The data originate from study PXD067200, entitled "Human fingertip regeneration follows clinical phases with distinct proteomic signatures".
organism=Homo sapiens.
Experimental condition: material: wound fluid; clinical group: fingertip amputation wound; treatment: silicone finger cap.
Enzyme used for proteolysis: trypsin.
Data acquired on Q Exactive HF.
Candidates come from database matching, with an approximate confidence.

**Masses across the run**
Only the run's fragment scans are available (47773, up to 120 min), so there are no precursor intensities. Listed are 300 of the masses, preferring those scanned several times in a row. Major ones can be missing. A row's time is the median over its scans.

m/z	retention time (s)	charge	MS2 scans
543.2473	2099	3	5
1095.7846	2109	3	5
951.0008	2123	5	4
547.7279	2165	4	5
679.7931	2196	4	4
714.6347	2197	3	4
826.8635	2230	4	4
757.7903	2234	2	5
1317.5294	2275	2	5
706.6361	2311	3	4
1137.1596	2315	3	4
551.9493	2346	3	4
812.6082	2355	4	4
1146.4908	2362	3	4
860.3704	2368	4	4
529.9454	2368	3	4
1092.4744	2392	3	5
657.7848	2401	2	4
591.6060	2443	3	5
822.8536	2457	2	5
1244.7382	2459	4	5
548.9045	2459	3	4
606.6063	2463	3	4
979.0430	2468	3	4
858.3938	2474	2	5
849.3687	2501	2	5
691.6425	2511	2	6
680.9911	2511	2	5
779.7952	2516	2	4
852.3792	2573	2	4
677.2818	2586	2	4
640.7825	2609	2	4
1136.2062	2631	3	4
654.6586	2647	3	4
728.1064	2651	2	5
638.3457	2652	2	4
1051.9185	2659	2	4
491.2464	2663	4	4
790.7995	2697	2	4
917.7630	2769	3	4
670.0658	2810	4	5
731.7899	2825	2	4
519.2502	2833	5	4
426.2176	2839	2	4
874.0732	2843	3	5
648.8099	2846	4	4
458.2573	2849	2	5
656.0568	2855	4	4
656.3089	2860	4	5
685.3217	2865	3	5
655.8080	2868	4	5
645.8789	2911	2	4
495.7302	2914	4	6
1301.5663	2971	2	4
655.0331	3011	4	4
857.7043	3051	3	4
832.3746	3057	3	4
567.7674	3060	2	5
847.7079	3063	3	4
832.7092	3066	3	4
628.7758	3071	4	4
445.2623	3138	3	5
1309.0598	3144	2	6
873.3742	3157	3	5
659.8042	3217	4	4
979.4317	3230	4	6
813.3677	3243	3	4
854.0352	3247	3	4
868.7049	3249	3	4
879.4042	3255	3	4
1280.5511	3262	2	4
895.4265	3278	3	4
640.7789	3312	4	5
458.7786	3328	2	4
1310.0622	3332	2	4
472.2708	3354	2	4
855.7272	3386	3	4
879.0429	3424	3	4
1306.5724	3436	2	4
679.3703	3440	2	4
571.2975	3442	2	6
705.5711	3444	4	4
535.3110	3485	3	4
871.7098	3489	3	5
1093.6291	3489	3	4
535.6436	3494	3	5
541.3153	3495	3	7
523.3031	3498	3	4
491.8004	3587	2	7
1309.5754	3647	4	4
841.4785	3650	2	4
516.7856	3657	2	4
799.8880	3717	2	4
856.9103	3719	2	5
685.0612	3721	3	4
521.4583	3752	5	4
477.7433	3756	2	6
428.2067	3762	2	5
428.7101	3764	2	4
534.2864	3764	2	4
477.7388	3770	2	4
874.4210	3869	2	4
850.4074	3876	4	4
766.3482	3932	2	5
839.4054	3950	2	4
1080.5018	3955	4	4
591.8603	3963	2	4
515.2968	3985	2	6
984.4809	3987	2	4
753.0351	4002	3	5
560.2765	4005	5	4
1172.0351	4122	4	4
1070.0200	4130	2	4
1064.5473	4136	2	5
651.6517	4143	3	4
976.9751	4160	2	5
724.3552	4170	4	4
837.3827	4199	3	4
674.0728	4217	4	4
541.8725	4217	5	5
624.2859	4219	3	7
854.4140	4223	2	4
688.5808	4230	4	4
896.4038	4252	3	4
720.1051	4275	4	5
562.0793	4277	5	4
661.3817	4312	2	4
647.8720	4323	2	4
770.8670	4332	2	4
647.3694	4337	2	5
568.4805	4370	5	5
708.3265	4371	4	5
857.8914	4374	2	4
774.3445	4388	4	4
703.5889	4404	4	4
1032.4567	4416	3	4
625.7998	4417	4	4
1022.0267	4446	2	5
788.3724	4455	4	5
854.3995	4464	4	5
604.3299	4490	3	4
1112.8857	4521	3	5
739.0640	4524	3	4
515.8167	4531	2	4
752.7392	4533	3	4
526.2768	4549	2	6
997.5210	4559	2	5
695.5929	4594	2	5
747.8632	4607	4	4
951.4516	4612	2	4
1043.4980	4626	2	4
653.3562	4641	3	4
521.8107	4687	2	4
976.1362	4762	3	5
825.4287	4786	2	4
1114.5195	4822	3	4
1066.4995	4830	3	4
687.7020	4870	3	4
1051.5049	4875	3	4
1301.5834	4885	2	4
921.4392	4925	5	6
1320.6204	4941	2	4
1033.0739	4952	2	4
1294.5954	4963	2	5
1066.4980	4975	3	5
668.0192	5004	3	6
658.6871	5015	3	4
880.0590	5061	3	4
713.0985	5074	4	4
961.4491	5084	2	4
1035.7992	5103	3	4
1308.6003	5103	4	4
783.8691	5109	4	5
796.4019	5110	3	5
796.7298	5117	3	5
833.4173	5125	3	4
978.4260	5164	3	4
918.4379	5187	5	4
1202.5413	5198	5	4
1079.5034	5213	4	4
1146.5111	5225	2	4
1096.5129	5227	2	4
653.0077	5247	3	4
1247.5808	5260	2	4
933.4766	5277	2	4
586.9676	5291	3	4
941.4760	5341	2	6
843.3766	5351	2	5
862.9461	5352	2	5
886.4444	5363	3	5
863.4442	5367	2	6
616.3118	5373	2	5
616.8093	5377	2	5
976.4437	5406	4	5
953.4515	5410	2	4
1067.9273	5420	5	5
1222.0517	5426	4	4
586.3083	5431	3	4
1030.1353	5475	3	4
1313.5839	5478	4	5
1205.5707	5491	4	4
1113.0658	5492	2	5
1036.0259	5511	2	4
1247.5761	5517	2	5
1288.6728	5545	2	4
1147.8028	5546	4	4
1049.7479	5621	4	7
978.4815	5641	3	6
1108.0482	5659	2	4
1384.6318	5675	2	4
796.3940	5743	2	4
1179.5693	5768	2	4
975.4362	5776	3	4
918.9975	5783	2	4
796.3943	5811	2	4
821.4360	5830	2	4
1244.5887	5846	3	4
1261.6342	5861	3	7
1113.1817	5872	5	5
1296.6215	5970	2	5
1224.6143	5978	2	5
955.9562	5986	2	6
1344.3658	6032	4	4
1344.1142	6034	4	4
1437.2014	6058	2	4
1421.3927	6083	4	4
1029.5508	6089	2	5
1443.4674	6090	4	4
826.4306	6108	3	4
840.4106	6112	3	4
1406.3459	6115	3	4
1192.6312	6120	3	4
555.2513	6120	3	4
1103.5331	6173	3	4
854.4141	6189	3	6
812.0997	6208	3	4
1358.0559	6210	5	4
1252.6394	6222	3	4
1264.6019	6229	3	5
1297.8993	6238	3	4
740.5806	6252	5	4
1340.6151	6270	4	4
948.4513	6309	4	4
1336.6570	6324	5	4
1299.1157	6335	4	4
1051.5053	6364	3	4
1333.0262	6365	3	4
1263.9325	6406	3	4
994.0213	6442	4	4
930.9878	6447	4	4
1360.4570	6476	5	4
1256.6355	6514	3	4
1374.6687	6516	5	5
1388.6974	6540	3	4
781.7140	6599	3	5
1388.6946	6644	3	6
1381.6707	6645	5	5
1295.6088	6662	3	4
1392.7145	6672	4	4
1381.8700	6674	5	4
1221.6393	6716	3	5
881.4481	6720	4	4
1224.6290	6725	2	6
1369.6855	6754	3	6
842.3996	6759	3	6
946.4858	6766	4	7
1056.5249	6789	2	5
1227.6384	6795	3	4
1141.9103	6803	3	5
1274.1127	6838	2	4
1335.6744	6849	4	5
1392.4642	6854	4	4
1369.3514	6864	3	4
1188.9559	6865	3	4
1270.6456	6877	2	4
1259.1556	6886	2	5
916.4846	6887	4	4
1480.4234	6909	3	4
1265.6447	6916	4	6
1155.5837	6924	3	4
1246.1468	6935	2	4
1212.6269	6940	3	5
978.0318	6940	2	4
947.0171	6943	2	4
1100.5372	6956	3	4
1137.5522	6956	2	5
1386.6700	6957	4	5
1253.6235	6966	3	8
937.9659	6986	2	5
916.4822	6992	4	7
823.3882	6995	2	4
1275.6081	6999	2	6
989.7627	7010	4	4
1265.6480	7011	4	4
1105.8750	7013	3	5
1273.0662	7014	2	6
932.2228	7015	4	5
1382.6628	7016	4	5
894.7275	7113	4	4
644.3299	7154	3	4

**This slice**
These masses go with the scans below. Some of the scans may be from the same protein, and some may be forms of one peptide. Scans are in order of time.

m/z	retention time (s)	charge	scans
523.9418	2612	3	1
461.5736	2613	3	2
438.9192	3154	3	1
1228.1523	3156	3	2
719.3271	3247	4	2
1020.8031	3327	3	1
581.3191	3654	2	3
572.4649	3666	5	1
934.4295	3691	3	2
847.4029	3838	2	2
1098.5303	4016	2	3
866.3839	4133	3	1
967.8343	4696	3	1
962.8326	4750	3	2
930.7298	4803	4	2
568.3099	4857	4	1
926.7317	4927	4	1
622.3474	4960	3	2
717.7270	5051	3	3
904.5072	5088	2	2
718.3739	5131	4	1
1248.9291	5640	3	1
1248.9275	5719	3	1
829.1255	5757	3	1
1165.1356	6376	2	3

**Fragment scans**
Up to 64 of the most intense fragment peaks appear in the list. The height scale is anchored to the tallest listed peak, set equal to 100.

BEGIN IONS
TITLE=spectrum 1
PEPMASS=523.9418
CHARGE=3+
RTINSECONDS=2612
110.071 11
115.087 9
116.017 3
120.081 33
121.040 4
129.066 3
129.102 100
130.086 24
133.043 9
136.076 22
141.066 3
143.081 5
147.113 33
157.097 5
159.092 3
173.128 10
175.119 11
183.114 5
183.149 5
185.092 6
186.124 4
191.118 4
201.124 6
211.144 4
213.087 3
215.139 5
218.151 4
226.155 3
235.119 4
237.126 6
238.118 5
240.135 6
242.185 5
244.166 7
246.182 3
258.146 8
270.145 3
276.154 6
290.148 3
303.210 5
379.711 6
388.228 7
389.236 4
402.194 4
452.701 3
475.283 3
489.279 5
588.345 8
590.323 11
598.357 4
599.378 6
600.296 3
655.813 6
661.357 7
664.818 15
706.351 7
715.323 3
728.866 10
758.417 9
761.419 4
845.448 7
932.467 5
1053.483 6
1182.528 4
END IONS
What each peak is: none made
Proposed peptide: no confident match

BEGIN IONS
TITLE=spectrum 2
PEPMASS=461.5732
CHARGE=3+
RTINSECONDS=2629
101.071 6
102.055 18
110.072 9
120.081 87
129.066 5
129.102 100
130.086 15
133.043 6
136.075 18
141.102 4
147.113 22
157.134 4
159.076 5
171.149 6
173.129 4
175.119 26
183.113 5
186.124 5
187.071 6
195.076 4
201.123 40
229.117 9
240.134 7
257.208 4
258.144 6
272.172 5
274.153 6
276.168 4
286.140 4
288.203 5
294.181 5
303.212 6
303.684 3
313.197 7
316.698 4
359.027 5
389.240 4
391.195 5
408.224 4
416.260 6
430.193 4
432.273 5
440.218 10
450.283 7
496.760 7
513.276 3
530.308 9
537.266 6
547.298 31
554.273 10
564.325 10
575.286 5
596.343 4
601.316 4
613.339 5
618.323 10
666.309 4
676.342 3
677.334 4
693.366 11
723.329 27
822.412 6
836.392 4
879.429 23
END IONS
What each peak is: none made
Proposed peptide: no reliable match

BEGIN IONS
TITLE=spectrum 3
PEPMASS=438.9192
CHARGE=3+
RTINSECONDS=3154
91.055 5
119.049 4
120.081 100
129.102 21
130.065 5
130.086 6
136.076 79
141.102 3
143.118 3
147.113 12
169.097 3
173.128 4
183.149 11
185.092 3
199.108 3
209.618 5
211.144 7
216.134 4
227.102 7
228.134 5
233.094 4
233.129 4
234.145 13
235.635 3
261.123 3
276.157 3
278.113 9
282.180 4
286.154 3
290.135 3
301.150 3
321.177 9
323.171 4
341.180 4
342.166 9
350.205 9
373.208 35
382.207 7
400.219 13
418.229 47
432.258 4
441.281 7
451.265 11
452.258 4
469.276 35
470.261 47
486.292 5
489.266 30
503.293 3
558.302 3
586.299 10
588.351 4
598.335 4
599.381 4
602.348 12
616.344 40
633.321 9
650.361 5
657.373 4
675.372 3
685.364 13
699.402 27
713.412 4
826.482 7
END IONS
What each peak is: {"147.11": "y1 +K", "234.15": "y2 +S", "321.18": "y3 +S", "418.23": "y4 +P", "209.62": "y4²⁺", "489.27": "y5 +A", "602.35": "y6 +L", "699.40": "y7 +P", "350.21": "y7²⁺", "469.28": "b5", "616.34": "b6 +F", "826.48": "b8 +PL", "129.10": "y1-H2O", "130.09": "y1-NH3", "216.13": "y2-H2O", "400.22": "y4-H2O", "169.10": "b2-NH3", "451.27": "b5-H2O", "598.34": "b6-H2O", "441.28": "a5", "588.35": "a6", "183.15": "internal PL-CO", "185.09": "internal PS", "211.14": "internal PL", "282.18": "internal PLA", "341.18": "internal GPSV", "120.08": "imm. F"}
Proposed peptide: KGPSVFPLAPSSK (confident)

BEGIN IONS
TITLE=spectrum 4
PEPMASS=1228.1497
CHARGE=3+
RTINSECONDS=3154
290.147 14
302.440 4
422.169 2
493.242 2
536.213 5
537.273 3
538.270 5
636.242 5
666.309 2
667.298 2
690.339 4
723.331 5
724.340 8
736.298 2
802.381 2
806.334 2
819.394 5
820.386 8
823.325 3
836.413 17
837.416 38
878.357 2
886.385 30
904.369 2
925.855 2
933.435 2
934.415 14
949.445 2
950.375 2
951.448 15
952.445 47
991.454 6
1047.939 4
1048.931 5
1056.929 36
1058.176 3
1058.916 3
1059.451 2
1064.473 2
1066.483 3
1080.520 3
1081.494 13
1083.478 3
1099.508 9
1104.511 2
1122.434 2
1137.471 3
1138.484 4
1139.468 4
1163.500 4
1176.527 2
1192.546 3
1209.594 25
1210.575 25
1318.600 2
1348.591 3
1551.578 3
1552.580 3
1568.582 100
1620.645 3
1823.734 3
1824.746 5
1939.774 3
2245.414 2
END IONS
What each peak is: none made
Proposed peptide: no reliable match

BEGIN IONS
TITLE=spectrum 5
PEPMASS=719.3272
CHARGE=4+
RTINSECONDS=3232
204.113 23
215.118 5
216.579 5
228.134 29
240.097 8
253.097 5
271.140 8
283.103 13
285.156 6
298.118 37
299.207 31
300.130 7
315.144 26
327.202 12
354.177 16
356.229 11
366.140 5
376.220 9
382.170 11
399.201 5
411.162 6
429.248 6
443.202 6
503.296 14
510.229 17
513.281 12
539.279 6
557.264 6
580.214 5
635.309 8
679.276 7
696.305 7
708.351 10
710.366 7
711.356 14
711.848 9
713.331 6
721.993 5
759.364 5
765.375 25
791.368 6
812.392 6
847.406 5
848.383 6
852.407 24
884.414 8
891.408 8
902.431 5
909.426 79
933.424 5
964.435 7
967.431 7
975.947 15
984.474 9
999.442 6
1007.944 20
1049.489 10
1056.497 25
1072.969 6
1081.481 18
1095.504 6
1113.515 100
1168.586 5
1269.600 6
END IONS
What each peak is: {"376.22": "y3 +TQK", "539.28": "y4 +Y", "847.41": "y6 +NH(+57.02)", "984.47": "y7 +H", "1168.59": "y9 +AL", "791.37": "y12²⁺ +M(+15.99)HE", "884.41": "y14²⁺ +SV", "964.44": "y15²⁺ +C(+57.02)", "1007.94": "y16²⁺ +S", "1081.48": "y17²⁺ +F", "315.14": "b2 +WQ", "443.20": "b3 +Q", "713.33": "b6 +GNV", "967.43": "y7-NH3", "759.36": "y12-CH4SO²⁺", "975.95": "y16-CH4SO²⁺", "999.44": "y16-NH3²⁺", "1072.97": "y17-NH3²⁺", "298.12": "b2-NH3", "696.31": "b6-NH3", "271.14": "internal GNV", "300.13": "internal QGN", "399.20": "internal QGNV"}
Proposed peptide: WQQGNVFSC(+57.02)SVM(+15.99)HEALHNH(+57.02)YTQK (likely)

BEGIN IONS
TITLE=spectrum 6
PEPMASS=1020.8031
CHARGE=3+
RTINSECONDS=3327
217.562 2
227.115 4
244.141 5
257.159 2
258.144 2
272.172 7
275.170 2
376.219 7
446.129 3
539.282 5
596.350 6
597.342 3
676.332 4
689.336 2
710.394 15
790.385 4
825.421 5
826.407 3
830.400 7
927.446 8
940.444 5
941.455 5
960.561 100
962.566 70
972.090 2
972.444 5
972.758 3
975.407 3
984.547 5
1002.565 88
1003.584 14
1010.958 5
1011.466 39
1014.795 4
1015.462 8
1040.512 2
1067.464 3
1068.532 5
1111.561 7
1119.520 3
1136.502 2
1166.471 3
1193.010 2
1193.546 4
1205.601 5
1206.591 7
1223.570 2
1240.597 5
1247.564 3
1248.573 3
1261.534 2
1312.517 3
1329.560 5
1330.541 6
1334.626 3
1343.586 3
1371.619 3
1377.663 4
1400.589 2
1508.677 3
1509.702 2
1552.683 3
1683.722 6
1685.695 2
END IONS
What each peak is: {"275.17": "y2 +QK", "376.22": "y3 +T", "539.28": "y4 +Y", "676.33": "y5 +H", "790.39": "y6 +N", "927.45": "y7 +H", "1040.51": "y8 +L", "1111.56": "y9 +A", "1240.60": "y10 +E", "1377.66": "y11 +H", "689.34": "y11²⁺", "1508.68": "y12 +M", "244.14": "b2 +SR", "972.44": "b8", "1119.52": "b9 +F", "1552.68": "b13", "1683.72": "b14 +M", "975.41": "b16²⁺ +HE", "1010.96": "b17²⁺ +A", "1067.46": "b18²⁺ +L", "1193.01": "b20²⁺ +HN", "1261.53": "b21²⁺ +H", "257.16": "y2-H2O", "258.14": "y2-NH3", "1223.57": "y10-NH3", "1400.59": "y23-NH3²⁺", "227.12": "b2-NH3", "1014.80": "prec-H2O³⁺"}
Proposed peptide: SRW(+15.99)QQGNVFSC(+57.02)SVMHEALHNHYTQK (likely) or SRWQQGNVFSC(+57.02)SVM(+15.99)HEALHNHYTQK (unlikely)
Too few site-determining ions to place the modification firmly.

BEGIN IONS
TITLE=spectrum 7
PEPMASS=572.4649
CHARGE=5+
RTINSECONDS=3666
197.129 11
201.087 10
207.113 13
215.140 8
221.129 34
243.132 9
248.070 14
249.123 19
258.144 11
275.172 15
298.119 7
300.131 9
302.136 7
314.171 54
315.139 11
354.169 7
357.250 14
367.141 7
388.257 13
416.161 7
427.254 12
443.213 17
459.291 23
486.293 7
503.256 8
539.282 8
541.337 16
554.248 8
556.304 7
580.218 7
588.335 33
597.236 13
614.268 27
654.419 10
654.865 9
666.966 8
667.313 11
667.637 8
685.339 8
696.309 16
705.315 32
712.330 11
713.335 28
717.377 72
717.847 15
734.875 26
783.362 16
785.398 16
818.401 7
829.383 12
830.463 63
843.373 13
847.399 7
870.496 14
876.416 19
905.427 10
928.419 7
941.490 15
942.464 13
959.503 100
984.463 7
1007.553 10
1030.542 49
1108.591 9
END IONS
What each peak is: {"275.17": "y2 +QK", "539.28": "y4 +YT", "847.40": "y6 +NH(+57.02)", "984.46": "y7 +H", "717.85": "y11²⁺", "783.36": "y12²⁺ +M", "876.42": "y14²⁺ +SV", "666.97": "y16³⁺ +SC(+57.02)", "315.14": "b2 +WQ", "614.27": "b5 +QGN", "713.34": "b6 +V", "258.14": "y2-NH3", "829.38": "y6-H2O", "298.12": "b2-NH3", "597.24": "b5-NH3", "696.31": "b6-NH3", "843.37": "b7-NH3", "685.34": "a6", "300.13": "internal QGN", "314.17": "internal EAL"}
Proposed peptide: WQQGNVFSC(+57.02)SVMHEALHNH(+57.02)YTQK (likely)

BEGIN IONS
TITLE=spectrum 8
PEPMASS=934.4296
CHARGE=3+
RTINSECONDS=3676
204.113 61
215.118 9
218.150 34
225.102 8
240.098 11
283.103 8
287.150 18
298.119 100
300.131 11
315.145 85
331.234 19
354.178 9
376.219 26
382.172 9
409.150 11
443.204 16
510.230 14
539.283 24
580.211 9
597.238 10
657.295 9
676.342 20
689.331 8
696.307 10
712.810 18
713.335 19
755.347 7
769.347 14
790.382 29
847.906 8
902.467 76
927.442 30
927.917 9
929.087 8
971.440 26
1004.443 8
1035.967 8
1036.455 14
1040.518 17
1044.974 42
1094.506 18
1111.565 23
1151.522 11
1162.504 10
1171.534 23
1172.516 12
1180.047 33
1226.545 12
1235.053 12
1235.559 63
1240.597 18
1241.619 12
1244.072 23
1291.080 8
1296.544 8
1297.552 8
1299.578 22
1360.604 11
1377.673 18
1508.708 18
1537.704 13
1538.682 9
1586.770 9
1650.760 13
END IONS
What each peak is: {"376.22": "y3 +TQK", "539.28": "y4 +Y", "676.34": "y5 +H", "790.38": "y6 +N", "927.44": "y7 +H", "1040.52": "y8 +L", "1111.57": "y9 +A", "1240.60": "y10 +E", "1377.67": "y11 +H", "689.33": "y11²⁺", "1508.71": "y12 +M", "847.91": "y14²⁺ +SV", "927.92": "y15²⁺ +C(+57.02)", "971.44": "y16²⁺ +S", "1044.97": "y17²⁺ +F", "1094.51": "y18²⁺ +V", "1151.52": "y19²⁺ +N", "1180.05": "y20²⁺ +G", "1244.07": "y21²⁺ +Q", "315.15": "b2 +WQ", "443.20": "b3 +Q", "713.34": "b6 +GNV", "1035.97": "y17-H2O²⁺", "1036.46": "y17-NH3²⁺", "1171.53": "y20-NH3²⁺", "1235.05": "y21-H2O²⁺", "1235.56": "y21-NH3²⁺", "1299.58": "y22-NH3²⁺", "298.12": "b2-NH3", "597.24": "b5-NH3", "696.31": "b6-NH3", "287.15": "a2", "300.13": "internal QGN"}
Proposed peptide: WQQGNVFSC(+57.02)SVMHEALHNHYTQK (confident)
Apparently also in the isolation window: TLNDM(+15.99)RQEYEQLIAK/2 at m/z 934.47, with y2 218.15, y3 331.23, b8 1004.44, b10 1296.54, b12 1537.70

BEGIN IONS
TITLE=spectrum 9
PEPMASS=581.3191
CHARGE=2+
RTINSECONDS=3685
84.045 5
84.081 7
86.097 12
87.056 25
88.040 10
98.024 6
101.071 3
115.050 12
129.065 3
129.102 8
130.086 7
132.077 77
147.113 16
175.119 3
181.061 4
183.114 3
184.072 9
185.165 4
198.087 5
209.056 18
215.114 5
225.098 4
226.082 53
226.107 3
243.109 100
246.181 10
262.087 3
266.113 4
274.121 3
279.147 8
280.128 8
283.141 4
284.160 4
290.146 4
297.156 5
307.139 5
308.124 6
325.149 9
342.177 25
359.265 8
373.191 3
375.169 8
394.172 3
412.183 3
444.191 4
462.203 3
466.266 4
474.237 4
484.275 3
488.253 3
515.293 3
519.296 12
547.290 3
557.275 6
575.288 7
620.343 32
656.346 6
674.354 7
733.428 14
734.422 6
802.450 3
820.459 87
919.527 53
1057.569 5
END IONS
What each peak is: {"147.11": "y1 +K", "246.18": "y2 +V", "359.27": "y3 +L", "519.30": "y4 +C(+57.02)", "620.34": "y5 +T", "733.43": "y6 +L", "820.46": "y7 +S", "919.53": "y8 +V", "243.11": "b2 +NQ", "342.18": "b3 +V", "129.10": "y1-H2O", "130.09": "y1-NH3", "802.45": "y7-H2O", "515.29": "y9-H2O²⁺", "225.10": "b2-H2O", "226.08": "b2-NH3", "325.15": "b3-NH3", "412.18": "b4-NH3", "87.06": "a1", "215.11": "a2", "262.09": "internal TC(+57.02)", "274.12": "internal C(+57.02)L", "373.19": "internal C(+57.02)LV", "375.17": "internal LTC(+57.02)", "462.20": "internal SLTC(+57.02)", "474.24": "internal TC(+57.02)LV", "488.25": "internal LTC(+57.02)L", "84.05": "imm. Q-NH3", "84.08": "imm. K-NH3", "86.10": "imm. L/I", "101.07": "imm. Q"}
Proposed peptide: NQVSLTC(+57.02)LVK (confident)

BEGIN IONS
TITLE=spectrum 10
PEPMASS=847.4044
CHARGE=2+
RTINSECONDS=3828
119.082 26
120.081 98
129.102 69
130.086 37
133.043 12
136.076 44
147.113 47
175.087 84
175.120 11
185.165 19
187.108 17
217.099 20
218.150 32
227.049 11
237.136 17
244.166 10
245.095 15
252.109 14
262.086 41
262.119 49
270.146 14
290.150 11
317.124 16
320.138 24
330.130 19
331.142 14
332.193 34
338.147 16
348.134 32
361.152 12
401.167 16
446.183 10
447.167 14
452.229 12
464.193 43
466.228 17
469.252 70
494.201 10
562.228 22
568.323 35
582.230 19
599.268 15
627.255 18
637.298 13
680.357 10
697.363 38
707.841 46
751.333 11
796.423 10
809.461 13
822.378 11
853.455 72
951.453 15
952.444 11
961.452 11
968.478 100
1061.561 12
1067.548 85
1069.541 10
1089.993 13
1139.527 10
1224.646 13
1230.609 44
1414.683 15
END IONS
What each peak is: {"147.11": "y1 +K", "218.15": "y2 +A", "332.19": "y3 +N", "469.25": "y4 +H", "568.32": "y5 +V", "697.36": "y6 +E", "853.46": "y8 +GV", "968.48": "y9 +D", "1067.55": "y10 +V", "1230.61": "y11 +Y", "262.12": "b2 +FN", "464.19": "b3 +W(+15.99)", "627.26": "b4 +Y", "129.10": "y1-H2O", "130.09": "y1-NH3", "452.23": "y4-NH3", "951.45": "y9-NH3", "1414.68": "y12-H2O", "707.84": "y12-H2O²⁺", "245.10": "b2-NH3", "446.18": "b3-H2O", "447.17": "b3-NH3", "237.14": "internal VH", "252.11": "internal HN", "317.12": "internal NW(+15.99)", "401.17": "internal DGVE", "120.08": "imm. F", "136.08": "imm. Y"}
Proposed peptide: FNW(+15.99)YVDGVEVHNAK (probable)

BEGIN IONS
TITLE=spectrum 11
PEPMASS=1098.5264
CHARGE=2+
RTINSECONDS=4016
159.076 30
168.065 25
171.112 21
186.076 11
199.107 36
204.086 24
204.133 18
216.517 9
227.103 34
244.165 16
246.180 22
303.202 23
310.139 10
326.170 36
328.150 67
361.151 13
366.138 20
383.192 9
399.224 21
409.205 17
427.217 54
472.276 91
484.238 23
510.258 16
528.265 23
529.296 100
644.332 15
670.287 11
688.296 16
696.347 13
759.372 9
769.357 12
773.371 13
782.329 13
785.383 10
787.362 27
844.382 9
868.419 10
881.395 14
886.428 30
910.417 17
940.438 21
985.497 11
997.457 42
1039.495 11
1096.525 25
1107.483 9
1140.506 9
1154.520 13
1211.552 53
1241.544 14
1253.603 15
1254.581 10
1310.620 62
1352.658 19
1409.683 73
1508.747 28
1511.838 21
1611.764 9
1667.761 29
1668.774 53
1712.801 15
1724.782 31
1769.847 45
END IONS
What each peak is: none made
Proposed peptide: no reliable match

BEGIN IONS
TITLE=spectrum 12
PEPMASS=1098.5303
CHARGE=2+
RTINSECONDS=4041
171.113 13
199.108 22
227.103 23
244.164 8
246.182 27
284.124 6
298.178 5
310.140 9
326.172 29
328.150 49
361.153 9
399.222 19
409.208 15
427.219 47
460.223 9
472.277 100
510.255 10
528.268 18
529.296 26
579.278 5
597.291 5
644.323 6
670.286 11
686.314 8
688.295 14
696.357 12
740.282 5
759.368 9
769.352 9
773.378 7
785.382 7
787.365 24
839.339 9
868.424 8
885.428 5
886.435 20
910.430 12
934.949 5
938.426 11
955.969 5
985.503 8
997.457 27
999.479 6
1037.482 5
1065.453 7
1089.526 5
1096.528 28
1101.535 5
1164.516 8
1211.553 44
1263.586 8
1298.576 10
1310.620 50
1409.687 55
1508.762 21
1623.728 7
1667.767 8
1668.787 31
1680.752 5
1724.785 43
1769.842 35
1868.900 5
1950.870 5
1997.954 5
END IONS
What each peak is: none made
Proposed peptide: unassigned

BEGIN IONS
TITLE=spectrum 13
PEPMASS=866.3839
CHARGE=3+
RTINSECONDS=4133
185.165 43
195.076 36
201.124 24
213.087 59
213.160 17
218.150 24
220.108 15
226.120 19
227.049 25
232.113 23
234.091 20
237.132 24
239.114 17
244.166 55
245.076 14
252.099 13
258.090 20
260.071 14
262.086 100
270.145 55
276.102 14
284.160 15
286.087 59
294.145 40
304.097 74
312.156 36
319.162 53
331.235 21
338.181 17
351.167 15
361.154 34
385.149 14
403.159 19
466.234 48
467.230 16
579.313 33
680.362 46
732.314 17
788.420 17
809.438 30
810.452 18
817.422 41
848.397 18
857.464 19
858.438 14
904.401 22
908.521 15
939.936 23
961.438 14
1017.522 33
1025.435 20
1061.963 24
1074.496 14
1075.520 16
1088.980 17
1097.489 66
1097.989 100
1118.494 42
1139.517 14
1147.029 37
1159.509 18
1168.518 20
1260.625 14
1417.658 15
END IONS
What each peak is: none made
Proposed peptide: not identified

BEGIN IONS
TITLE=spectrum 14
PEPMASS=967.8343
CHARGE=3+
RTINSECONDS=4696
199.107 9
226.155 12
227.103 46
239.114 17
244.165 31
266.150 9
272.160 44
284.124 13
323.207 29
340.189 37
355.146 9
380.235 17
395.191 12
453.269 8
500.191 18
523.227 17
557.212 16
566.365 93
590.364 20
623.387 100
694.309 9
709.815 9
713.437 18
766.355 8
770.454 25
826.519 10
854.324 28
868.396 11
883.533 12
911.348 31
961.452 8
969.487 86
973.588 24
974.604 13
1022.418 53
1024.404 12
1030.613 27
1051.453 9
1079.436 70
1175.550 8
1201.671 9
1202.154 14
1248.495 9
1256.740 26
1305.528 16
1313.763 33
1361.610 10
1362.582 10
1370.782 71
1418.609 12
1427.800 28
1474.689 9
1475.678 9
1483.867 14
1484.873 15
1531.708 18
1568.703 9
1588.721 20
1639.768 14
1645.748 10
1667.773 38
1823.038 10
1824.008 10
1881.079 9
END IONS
What each peak is: {"244.17": "y2 +PK", "566.37": "y5 +PPK", "713.44": "y6 +F", "826.52": "y7 +L", "973.59": "y8 +F", "1256.74": "y11 +PSV", "1313.76": "y12 +G", "1370.78": "y13 +G", "1483.87": "y14 +L", "239.11": "b2 +TH", "500.19": "b4 +TC(+57.02)", "854.32": "b7 +PPC(+57.02)", "1022.42": "b9 +PA", "1305.53": "b11 +PE(+57.02)", "1418.61": "b12 +L", "709.82": "b12²⁺", "1531.71": "b13 +L", "766.36": "b13²⁺", "1588.72": "b14 +G", "1645.75": "b15 +G", "226.16": "y2-H2O", "266.15": "internal PAP", "323.21": "internal PPK", "355.15": "internal C(+57.02)PP", "1484.87": "y14+i"}
Proposed peptide: THTC(+57.02)PPC(+57.02)PAPE(+57.02)LLGGPSVFLFPPKPK (possible)

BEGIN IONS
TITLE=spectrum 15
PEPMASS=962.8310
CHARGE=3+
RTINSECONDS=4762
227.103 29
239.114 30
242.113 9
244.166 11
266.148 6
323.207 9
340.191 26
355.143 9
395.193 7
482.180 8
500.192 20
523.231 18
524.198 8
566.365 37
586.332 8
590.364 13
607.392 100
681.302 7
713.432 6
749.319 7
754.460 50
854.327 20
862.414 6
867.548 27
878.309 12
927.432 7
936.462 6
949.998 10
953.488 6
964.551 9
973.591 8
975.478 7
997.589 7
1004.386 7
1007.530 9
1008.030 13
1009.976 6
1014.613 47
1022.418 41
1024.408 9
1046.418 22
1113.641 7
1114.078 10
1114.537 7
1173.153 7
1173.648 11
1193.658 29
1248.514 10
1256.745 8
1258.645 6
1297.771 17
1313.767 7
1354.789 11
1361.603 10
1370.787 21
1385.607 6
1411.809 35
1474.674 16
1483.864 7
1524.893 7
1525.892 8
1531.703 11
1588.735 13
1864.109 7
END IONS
What each peak is: none made
Proposed peptide: no reliable match

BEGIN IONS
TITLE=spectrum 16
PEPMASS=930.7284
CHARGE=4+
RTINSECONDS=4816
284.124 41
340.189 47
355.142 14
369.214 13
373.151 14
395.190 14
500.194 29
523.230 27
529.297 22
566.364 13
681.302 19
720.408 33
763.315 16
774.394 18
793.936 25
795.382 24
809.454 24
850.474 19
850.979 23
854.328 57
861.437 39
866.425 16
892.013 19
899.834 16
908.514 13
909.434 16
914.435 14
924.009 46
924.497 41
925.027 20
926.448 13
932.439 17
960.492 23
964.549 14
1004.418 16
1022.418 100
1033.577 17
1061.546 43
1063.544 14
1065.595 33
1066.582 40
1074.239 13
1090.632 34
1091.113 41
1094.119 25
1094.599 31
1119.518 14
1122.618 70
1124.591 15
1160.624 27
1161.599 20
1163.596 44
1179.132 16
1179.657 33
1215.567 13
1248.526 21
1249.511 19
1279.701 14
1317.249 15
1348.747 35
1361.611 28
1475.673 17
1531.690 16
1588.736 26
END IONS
What each peak is: {"1066.58": "y18²⁺", "1074.24": "y29³⁺", "500.19": "b4", "854.33": "b7 +PPC(+57.02)", "1022.42": "b9 +PA", "1248.53": "b11 +PE", "1361.61": "b12 +L", "681.30": "b12²⁺", "1531.69": "b14 +LG", "1588.74": "b15 +G", "1004.42": "b9-H2O", "340.19": "internal PEL", "355.14": "internal C(+57.02)PP", "395.19": "internal PAPE"}
Proposed peptide: THTC(+57.02)PPC(+57.02)PAPELLGGPSVFLFPPK(+43.01)PKDTLM(+15.99)ISR (unlikely) or THTC(+57.02)PPC(+57.02)PAPELLGGPSVFLFPPK(+43.01)P(+15.99)KDTLMISR (unlikely) or THTC(+57.02)PPC(+57.02)PAPELLGGP(+15.99)SVFLFPPK(+43.01)PKDTLMISR (unlikely) or THTC(+57.02)PPC(+57.02)PAPELLGGPSVFLFP(+15.99)PK(+43.01)PKDTLMISR (unlikely)
Too few site-determining ions to place the modification firmly.

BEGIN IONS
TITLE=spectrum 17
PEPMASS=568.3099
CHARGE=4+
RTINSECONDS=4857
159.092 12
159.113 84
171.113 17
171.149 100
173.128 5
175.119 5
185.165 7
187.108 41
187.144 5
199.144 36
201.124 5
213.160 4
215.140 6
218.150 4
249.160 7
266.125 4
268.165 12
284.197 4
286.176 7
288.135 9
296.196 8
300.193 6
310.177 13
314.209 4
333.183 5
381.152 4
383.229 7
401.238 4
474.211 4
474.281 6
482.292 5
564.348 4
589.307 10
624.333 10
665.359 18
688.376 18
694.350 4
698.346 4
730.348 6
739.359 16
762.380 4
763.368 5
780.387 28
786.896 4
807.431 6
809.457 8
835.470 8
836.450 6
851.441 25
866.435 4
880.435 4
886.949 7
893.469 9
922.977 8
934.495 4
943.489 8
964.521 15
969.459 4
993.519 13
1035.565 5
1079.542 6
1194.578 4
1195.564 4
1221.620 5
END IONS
What each peak is: {"310.18": "y2 +YK", "780.39": "y6", "893.47": "y7 +L", "1079.54": "y8 +W", "1194.58": "y9 +D", "730.35": "y11²⁺ +HQ", "786.90": "y12²⁺ +L", "886.95": "y14²⁺ +TV", "943.49": "y15²⁺ +L", "199.14": "b2 +VV", "286.18": "b3 +S", "762.38": "y6-H2O", "763.37": "y6-NH3", "934.50": "y15-H2O²⁺", "268.17": "b3-H2O", "171.15": "a2", "296.20": "internal VLT-H2O", "300.19": "internal SVL", "314.21": "internal VLT", "381.15": "internal HQD", "401.24": "internal SVLT", "159.09": "imm. W"}
Proposed peptide: VVSVLTVLHQDWLNGK(+42.01)EYK (possible)

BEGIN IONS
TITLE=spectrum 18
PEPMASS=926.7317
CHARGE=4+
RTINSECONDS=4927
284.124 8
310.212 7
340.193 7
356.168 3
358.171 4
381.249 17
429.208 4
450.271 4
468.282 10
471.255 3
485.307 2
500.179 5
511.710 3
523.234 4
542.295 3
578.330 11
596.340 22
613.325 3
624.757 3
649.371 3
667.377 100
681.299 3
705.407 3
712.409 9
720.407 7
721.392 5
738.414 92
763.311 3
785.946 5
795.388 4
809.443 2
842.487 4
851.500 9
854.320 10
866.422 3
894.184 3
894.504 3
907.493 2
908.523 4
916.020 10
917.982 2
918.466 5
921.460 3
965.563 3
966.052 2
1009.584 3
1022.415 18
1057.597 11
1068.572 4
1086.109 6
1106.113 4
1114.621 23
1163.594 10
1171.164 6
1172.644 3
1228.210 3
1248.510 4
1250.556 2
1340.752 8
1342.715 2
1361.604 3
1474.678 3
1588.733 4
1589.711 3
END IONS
What each peak is: {"720.41": "y6", "854.32": "b7", "1022.42": "b9 +PA", "511.71": "b9²⁺", "1248.51": "b11 +PE", "624.76": "b11²⁺", "1361.60": "b12 +L", "681.30": "b12²⁺", "1474.68": "b13 +L", "1588.73": "b15 +GG"}
Proposed peptide: THTC(+57.02)PPC(+57.02)PAPELLGGPSVFLFPPK(+43.01)PKDTLMISR (unlikely) or THTC(+57.02)PPC(+57.02)PAPELLGGPSVFLFPPKPK(+43.01)DTLMISR (unlikely)
Too few site-determining ions to place the modification firmly.

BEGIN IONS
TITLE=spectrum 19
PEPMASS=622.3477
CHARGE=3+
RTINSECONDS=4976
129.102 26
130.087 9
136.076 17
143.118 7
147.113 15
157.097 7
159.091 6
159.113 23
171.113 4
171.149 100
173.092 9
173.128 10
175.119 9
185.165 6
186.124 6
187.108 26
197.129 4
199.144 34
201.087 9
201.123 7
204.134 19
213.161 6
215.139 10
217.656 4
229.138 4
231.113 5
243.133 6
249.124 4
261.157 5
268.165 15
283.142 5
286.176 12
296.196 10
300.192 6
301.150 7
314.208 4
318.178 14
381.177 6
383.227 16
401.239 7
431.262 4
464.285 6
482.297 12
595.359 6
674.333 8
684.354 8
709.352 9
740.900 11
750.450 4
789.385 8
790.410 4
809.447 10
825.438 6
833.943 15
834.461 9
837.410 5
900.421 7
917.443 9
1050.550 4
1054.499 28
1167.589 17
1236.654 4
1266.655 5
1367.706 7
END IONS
What each peak is: {"147.11": "y1 +K", "204.13": "y2 +G", "318.18": "y3 +N", "431.26": "y4 +L", "789.39": "y6 +D(+57.02)W", "917.44": "y7 +Q", "1054.50": "y8 +H", "1167.59": "y9 +L", "1266.66": "y10 +V", "1367.71": "y11 +T", "684.35": "y11²⁺", "740.90": "y12²⁺ +L", "833.94": "y14²⁺ +SV", "199.14": "b2 +VV", "286.18": "b3 +S", "129.10": "y1-H2O", "130.09": "y1-NH3", "186.12": "y2-H2O", "187.11": "y2-NH3", "301.15": "y3-NH3", "900.42": "y7-NH3", "825.44": "y14-NH3²⁺", "268.17": "b3-H2O", "171.15": "a2", "173.13": "internal TV-CO", "185.17": "internal VL-CO", "197.13": "internal LT-H2O", "201.12": "internal TV", "213.16": "internal VL", "215.14": "internal LT", "296.20": "internal VLT-H2O", "300.19": "internal SVL", "314.21": "internal VLT", "401.24": "internal SVLT", "159.09": "imm. W"}
Proposed peptide: VVSVLTVLHQD(+57.02)WLNGK (likely)

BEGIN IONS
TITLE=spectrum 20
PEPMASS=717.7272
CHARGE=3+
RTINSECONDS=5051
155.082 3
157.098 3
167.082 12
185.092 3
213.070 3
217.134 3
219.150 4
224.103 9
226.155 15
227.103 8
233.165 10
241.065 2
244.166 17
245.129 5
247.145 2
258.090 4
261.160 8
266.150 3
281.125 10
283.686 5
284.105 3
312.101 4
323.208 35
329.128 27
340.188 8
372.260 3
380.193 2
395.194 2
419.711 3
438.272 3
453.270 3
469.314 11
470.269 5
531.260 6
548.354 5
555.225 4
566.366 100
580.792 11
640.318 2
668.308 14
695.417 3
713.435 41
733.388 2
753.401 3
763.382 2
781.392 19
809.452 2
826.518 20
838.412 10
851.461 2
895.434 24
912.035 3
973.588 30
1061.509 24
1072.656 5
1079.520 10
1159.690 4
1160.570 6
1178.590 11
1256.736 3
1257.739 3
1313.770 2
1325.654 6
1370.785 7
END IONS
What each peak is: {"244.17": "y2 +PK", "372.26": "y3 +K", "469.31": "y4 +P", "566.37": "y5 +P", "283.69": "y5²⁺", "713.44": "y6 +F", "826.52": "y7 +L", "973.59": "y8 +F", "1072.66": "y9 +V", "1159.69": "y10 +S", "1256.74": "y11 +P", "1313.77": "y12 +G", "1370.79": "y13 +G", "912.04": "y17²⁺", "258.09": "b2 +C(+57.02)P", "329.13": "b3 +A", "555.23": "b5 +PE", "668.31": "b6 +L", "781.39": "b7 +L", "838.41": "b8 +G", "895.43": "b9 +G", "1079.52": "b11 +PS", "1178.59": "b12 +V", "1325.65": "b13 +F", "226.16": "y2-H2O", "763.38": "b7-H2O", "1061.51": "b11-H2O", "1160.57": "b12-H2O", "753.40": "a7", "155.08": "internal GP", "157.10": "internal PS-CO", "167.08": "internal PS-H2O", "185.09": "internal PS", "217.13": "internal FP-CO", "219.15": "internal VF-CO", "227.10": "internal PE", "233.17": "internal FL-CO", "245.13": "internal FP", "247.15": "internal VF", "261.16": "internal FL", "266.15": "internal PAP", "323.21": "internal PPK", "340.19": "internal PEL", "395.19": "internal PAPE", "453.27": "internal PELL", "1257.74": "y11+i"}
Proposed peptide: C(+57.02)PAPELLGGPSVFLFPPKPK (confident)

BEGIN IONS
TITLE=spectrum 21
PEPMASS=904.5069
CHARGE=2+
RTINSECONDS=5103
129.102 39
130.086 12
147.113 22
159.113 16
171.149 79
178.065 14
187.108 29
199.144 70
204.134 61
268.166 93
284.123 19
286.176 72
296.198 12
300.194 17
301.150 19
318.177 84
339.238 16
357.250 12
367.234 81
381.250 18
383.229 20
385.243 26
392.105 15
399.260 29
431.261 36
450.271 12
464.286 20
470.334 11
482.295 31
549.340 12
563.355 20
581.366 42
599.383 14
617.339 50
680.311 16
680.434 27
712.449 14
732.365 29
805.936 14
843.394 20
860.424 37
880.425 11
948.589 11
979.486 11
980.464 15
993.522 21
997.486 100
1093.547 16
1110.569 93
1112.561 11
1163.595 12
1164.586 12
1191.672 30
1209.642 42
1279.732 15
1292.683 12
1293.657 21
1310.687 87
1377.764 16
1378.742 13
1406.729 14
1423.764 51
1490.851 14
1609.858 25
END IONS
What each peak is: {"147.11": "y1 +K", "204.13": "y2 +G", "318.18": "y3 +N", "431.26": "y4 +L", "617.34": "y5 +W", "732.37": "y6 +D", "860.42": "y7 +Q", "997.49": "y8 +H", "1110.57": "y9 +L", "1209.64": "y10 +V", "1310.69": "y11 +T", "1423.76": "y12 +L", "1609.86": "y14 +SV", "199.14": "b2 +VV", "286.18": "b3 +S", "385.24": "b4 +V", "599.38": "b6 +LT", "948.59": "b9 +VLH", "1191.67": "b11 +QD", "1377.76": "b12 +W", "1490.85": "b13 +L", "129.10": "y1-H2O", "130.09": "y1-NH3", "187.11": "y2-NH3", "301.15": "y3-NH3", "843.39": "y7-NH3", "980.46": "y8-NH3", "1093.55": "y9-NH3", "1292.68": "y11-H2O", "1293.66": "y11-NH3", "1406.73": "y12-NH3", "268.17": "b3-H2O", "367.23": "b4-H2O", "581.37": "b6-H2O", "680.43": "b7-H2O", "171.15": "a2", "357.25": "a4", "300.19": "internal SVL", "399.26": "internal VSVL"}
Proposed peptide: VVSVLTVLHQDWLNGK (confident)

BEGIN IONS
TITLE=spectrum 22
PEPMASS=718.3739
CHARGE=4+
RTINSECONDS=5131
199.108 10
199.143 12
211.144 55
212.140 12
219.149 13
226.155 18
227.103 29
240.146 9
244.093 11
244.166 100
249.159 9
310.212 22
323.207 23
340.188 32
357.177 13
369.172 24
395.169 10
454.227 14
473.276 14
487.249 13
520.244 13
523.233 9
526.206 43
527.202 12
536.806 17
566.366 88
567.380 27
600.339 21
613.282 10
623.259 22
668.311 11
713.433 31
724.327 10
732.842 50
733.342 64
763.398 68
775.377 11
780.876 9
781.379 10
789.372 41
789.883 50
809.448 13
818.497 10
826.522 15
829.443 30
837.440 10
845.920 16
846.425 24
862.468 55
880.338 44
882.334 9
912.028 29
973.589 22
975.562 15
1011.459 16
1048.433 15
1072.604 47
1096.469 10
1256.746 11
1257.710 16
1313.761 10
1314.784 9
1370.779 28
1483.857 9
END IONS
Relative to scan 20, the neutral mass is about 719.31 Da heavier. Recurring here: that scan's y5, y6, y7, y8, y11, y12, y13 and y17²⁺. Shifted by that mass: scan 20's b3 to 1048.43 (b9 here).
What each peak is: {"244.17": "y2 +PK", "566.37": "y5 +PPK", "713.43": "y6 +F", "826.52": "y7 +L", "973.59": "y8 +F", "1256.75": "y11 +PSV", "1313.76": "y12 +G", "1370.78": "y13 +G", "1483.86": "y14 +L", "912.03": "y17²⁺ +PEL", "526.21": "b4", "623.26": "b5 +P", "880.34": "b7 +PC(+57.02)", "1048.43": "b9 +PA", "226.16": "y2-H2O", "323.21": "internal PPK", "340.19": "internal PEL", "523.23": "internal PPC(+57.02)PA"}
Proposed peptide: (+26.02)-THTC(+57.02)PPC(+57.02)PAPELLGGPSVFLFPPKPK (probable)

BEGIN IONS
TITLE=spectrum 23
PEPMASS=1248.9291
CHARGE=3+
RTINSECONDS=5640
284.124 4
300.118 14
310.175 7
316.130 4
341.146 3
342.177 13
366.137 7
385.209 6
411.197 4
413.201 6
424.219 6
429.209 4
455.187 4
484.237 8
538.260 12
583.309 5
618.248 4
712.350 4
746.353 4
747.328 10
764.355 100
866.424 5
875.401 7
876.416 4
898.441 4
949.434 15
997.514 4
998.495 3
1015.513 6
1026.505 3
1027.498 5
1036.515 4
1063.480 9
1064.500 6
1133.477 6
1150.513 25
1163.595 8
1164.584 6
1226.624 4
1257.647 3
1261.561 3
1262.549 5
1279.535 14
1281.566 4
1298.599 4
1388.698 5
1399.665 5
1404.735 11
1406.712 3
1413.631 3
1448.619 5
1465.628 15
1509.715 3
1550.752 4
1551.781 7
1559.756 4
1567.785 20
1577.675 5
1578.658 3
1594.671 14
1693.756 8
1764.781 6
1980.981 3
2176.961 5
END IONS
What each peak is: {"310.18": "y2 +YK", "424.22": "y3 +N", "538.26": "y4 +N", "764.36": "y6 +PE", "949.43": "y8 +GQ", "1063.48": "y9 +N", "1150.51": "y10 +S", "1465.63": "y12 +WE", "1594.67": "y13 +E", "1693.76": "y14 +V", "1764.78": "y15 +A", "2176.96": "y19", "342.18": "b3 +NQV", "429.21": "b4 +S", "1015.51": "b9", "1980.98": "b17", "1026.51": "b18²⁺ +A", "746.35": "y6-H2O", "747.33": "y6-NH3", "1133.48": "y10-NH3", "411.20": "b4-H2O", "898.44": "b8-H2O", "997.51": "b9-H2O", "998.50": "b9-NH3", "1388.70": "b12-NH3", "1550.75": "b13-H2O", "300.12": "internal PSD", "316.13": "internal EW", "341.15": "internal PEN", "413.20": "internal PSDI", "455.19": "internal PENN", "484.24": "internal PSDIA", "583.31": "internal PSDIAV", "618.25": "internal PENNY"}
Proposed peptide: NQVSLTC(+57.02)LVK(+58.01)GFYPSDIAVEWESNGQPENNYK (possible)

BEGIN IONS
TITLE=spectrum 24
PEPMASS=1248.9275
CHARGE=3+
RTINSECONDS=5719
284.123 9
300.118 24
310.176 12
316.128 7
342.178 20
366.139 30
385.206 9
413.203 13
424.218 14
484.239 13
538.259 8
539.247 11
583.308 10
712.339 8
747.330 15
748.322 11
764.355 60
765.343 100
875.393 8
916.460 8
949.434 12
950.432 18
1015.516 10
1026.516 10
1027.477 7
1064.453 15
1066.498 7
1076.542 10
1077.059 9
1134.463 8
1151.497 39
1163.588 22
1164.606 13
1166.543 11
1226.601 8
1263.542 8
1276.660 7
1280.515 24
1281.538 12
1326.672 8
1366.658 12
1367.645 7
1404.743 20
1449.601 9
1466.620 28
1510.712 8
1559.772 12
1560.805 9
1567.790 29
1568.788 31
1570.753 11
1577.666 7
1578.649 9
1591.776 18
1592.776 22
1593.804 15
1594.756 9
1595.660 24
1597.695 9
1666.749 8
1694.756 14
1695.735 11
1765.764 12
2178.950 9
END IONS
What each peak is: {"310.18": "y2 +YK", "424.22": "y3 +N", "538.26": "y4 +N", "764.36": "y6 +PE", "949.43": "y8 +GQ", "342.18": "b3 +NQV", "916.46": "b8", "1015.52": "b9 +V", "1568.79": "b13", "1026.52": "b18²⁺", "747.33": "y6-NH3", "875.39": "y7-NH3", "1577.67": "y13-NH3", "1263.54": "y22-H2O²⁺", "300.12": "internal PSD", "413.20": "internal PSDI", "484.24": "internal PSDIA", "583.31": "internal PSDIAV"}
Proposed peptide: NQVSLTC(+57.02)LVK(+58.01)GFYPSDIAVEWESNGQPENNYK (unlikely)

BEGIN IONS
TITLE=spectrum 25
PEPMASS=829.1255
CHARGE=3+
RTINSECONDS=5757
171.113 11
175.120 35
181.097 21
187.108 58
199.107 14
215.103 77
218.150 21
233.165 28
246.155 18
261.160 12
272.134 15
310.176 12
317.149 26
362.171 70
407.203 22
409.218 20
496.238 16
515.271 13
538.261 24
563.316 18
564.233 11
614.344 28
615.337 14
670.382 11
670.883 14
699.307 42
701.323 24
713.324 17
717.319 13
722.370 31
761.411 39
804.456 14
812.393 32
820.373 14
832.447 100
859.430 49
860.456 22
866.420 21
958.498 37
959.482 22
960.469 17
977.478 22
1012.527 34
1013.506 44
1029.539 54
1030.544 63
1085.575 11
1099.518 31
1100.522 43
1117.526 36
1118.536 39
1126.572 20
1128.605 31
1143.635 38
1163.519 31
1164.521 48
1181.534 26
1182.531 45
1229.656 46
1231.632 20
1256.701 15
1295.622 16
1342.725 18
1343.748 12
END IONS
What each peak is: {"218.15": "y2 +AK", "722.37": "y6", "859.43": "y7 +H", "958.50": "y8 +V", "1029.54": "y9 +A", "1128.61": "y10 +V", "1229.66": "y11 +T", "615.34": "y11²⁺", "1342.73": "y12 +L", "515.27": "b4", "614.34": "b5 +V", "761.41": "b6 +F", "832.45": "b7 +A", "1030.54": "b9 +PT", "1143.64": "b10 +L", "1256.70": "b11 +L", "1012.53": "b9-H2O", "1013.51": "b9-NH3", "563.32": "b10-H2O²⁺", "670.38": "b12-H2O²⁺", "804.46": "a7", "670.88": "b12-H2O²⁺+i"}
Proposed peptide: RNPFVFAPTLLTVAVHFEEVAK (confident)

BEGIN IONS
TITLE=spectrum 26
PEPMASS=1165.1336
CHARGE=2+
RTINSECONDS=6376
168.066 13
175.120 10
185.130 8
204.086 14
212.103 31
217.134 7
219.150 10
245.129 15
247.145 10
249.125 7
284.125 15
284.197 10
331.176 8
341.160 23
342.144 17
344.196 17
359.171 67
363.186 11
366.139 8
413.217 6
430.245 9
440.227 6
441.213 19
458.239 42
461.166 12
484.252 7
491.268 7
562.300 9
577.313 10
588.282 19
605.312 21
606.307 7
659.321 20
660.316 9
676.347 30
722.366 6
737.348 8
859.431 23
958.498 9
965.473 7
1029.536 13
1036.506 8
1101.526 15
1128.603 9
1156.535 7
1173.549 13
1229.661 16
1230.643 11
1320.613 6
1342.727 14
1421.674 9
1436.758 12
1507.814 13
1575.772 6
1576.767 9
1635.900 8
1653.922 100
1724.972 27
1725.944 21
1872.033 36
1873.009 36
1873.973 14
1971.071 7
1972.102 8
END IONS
Compared with scan 25, this peptide measures about 156.10 Da lighter. Shared peaks include that scan's y6, y7, y8, y9, y10, y11 and y12. Shifted by that mass: that scan's b4 to 359.17 (b3 here), b5 to 458.24 (b4 here), b6 to 605.31 (b5 here), b7 to 676.35 (b6 here).
What each peak is: {"722.37": "y6", "859.43": "y7 +H", "958.50": "y8 +V", "1029.54": "y9 +A", "1128.60": "y10 +V", "1229.66": "y11 +T", "1342.73": "y12 +L", "1653.92": "y15 +PTL", "1724.97": "y16 +A", "1872.03": "y17 +F", "1971.07": "y18 +V", "212.10": "b2 +NP", "359.17": "b3 +F", "458.24": "b4 +V", "605.31": "b5 +F", "676.35": "b6 +A", "1635.90": "y15-H2O", "341.16": "b3-H2O", "342.14": "b3-NH3", "440.23": "b4-H2O", "441.21": "b4-NH3", "588.28": "b5-NH3", "659.32": "b6-NH3", "331.18": "a3", "430.25": "a4", "577.31": "a5", "217.13": "internal PF-CO", "219.15": "internal FV-CO", "245.13": "internal PF", "247.15": "internal FV", "344.20": "internal PFV", "491.27": "internal PFVF", "562.30": "internal PFVFA"}
Proposed peptide: NPFVFAPTLLTVAVHFEEVAK (confident)

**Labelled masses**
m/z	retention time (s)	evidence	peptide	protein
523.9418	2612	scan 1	no label	-
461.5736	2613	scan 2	no label	-
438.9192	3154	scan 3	KGPSVFPLAPSSK	Immunoglobulin gamma-1 heavy chain (P0DOX5) (or a close relative)
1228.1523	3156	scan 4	no label	-
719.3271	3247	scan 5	WQQGNVFSC(+57.02)SVM(+15.99)HEALHNH(+57.02)YTQK (uncertain)	Immunoglobulin gamma-1 heavy chain (P0DOX5) (or a close relative), if the peptide is right
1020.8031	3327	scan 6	SRW(+15.99)QQGNVFSC(+57.02)SVMHEALHNHYTQK (site uncertain)	Immunoglobulin gamma-1 heavy chain (P0DOX5) (or a close relative)
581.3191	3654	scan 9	NQVSLTC(+57.02)LVK	Immunoglobulin gamma-1 heavy chain (P0DOX5) (or a close relative)
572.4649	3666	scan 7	WQQGNVFSC(+57.02)SVMHEALHNH(+57.02)YTQK (uncertain)	Immunoglobulin gamma-1 heavy chain (P0DOX5) (or a close relative), if the peptide is right
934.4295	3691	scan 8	WQQGNVFSC(+57.02)SVMHEALHNHYTQK	Immunoglobulin gamma-1 heavy chain (P0DOX5) (or a close relative)
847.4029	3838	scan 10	FNW(+15.99)YVDGVEVHNAK	Immunoglobulin gamma-1 heavy chain (P0DOX5) (or a close relative)
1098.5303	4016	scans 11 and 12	no label	-
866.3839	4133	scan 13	no label	-
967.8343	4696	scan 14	THTC(+57.02)PPC(+57.02)PAPE(+57.02)LLGGPSVFLFPPKPK (uncertain)	Immunoglobulin gamma-1 heavy chain (P0DOX5) (or a close relative), if the peptide is right
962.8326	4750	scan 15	no label	-
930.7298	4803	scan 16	THTC(+57.02)PPC(+57.02)PAPELLGGPSVFLFPPK(+43.01)PKDTLM(+15.99)ISR (only a guess)	Immunoglobulin gamma-1 heavy chain (P0DOX5) (or a close relative), if the peptide is right
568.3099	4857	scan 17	VVSVLTVLHQDWLNGK(+42.01)EYK (uncertain)	Immunoglobulin gamma-1 heavy chain (P0DOX5) (or a close relative), if the peptide is right
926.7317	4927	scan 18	THTC(+57.02)PPC(+57.02)PAPELLGGPSVFLFPPK(+43.01)PKDTLMISR (only a guess)	Immunoglobulin gamma-1 heavy chain (P0DOX5) (or a close relative), if the peptide is right
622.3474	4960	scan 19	VVSVLTVLHQD(+57.02)WLNGK (uncertain)	Immunoglobulin gamma-1 heavy chain (P0DOX5) (or a close relative), if the peptide is right
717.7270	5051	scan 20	C(+57.02)PAPELLGGPSVFLFPPKPK	Immunoglobulin gamma-1 heavy chain (P0DOX5) (or a close relative)
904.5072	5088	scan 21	VVSVLTVLHQDWLNGK	Immunoglobulin gamma-1 heavy chain (P0DOX5) (or a close relative)
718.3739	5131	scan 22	(+26.02)-THTC(+57.02)PPC(+57.02)PAPELLGGPSVFLFPPKPK	Immunoglobulin gamma-1 heavy chain (P0DOX5) (or a close relative)
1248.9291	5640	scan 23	NQVSLTC(+57.02)LVK(+58.01)GFYPSDIAVEWESNGQPENNYK (only a guess)	Immunoglobulin gamma-1 heavy chain (P0DOX5) (or a close relative), if the peptide is right
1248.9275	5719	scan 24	NQVSLTC(+57.02)LVK(+58.01)GFYPSDIAVEWESNGQPENNYK (only a guess)	Immunoglobulin gamma-1 heavy chain (P0DOX5) (or a close relative), if the peptide is right
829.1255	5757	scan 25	RNPFVFAPTLLTVAVHFEEVAK	AFM
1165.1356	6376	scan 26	NPFVFAPTLLTVAVHFEEVAK	AFM

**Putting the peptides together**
- Scans 3, 6, 8, 9, 10, 20, 21 and 22: 8 peptides of Immunoglobulin gamma-1 heavy chain (P0DOX5). These scans cover residues 123-135, 225-250, 277-290, 304-319, 363-372 and 417-441 of its 449 residues. Each could also come from a close relative. Scans 5, 7, 14, 16, 17, 18, 19, 23 and 24 may belong here too.
- Scans 25 and 26: 2 peptides of Afamin (AFM, P43652). These scans cover residues 169-190 of its 599 residues.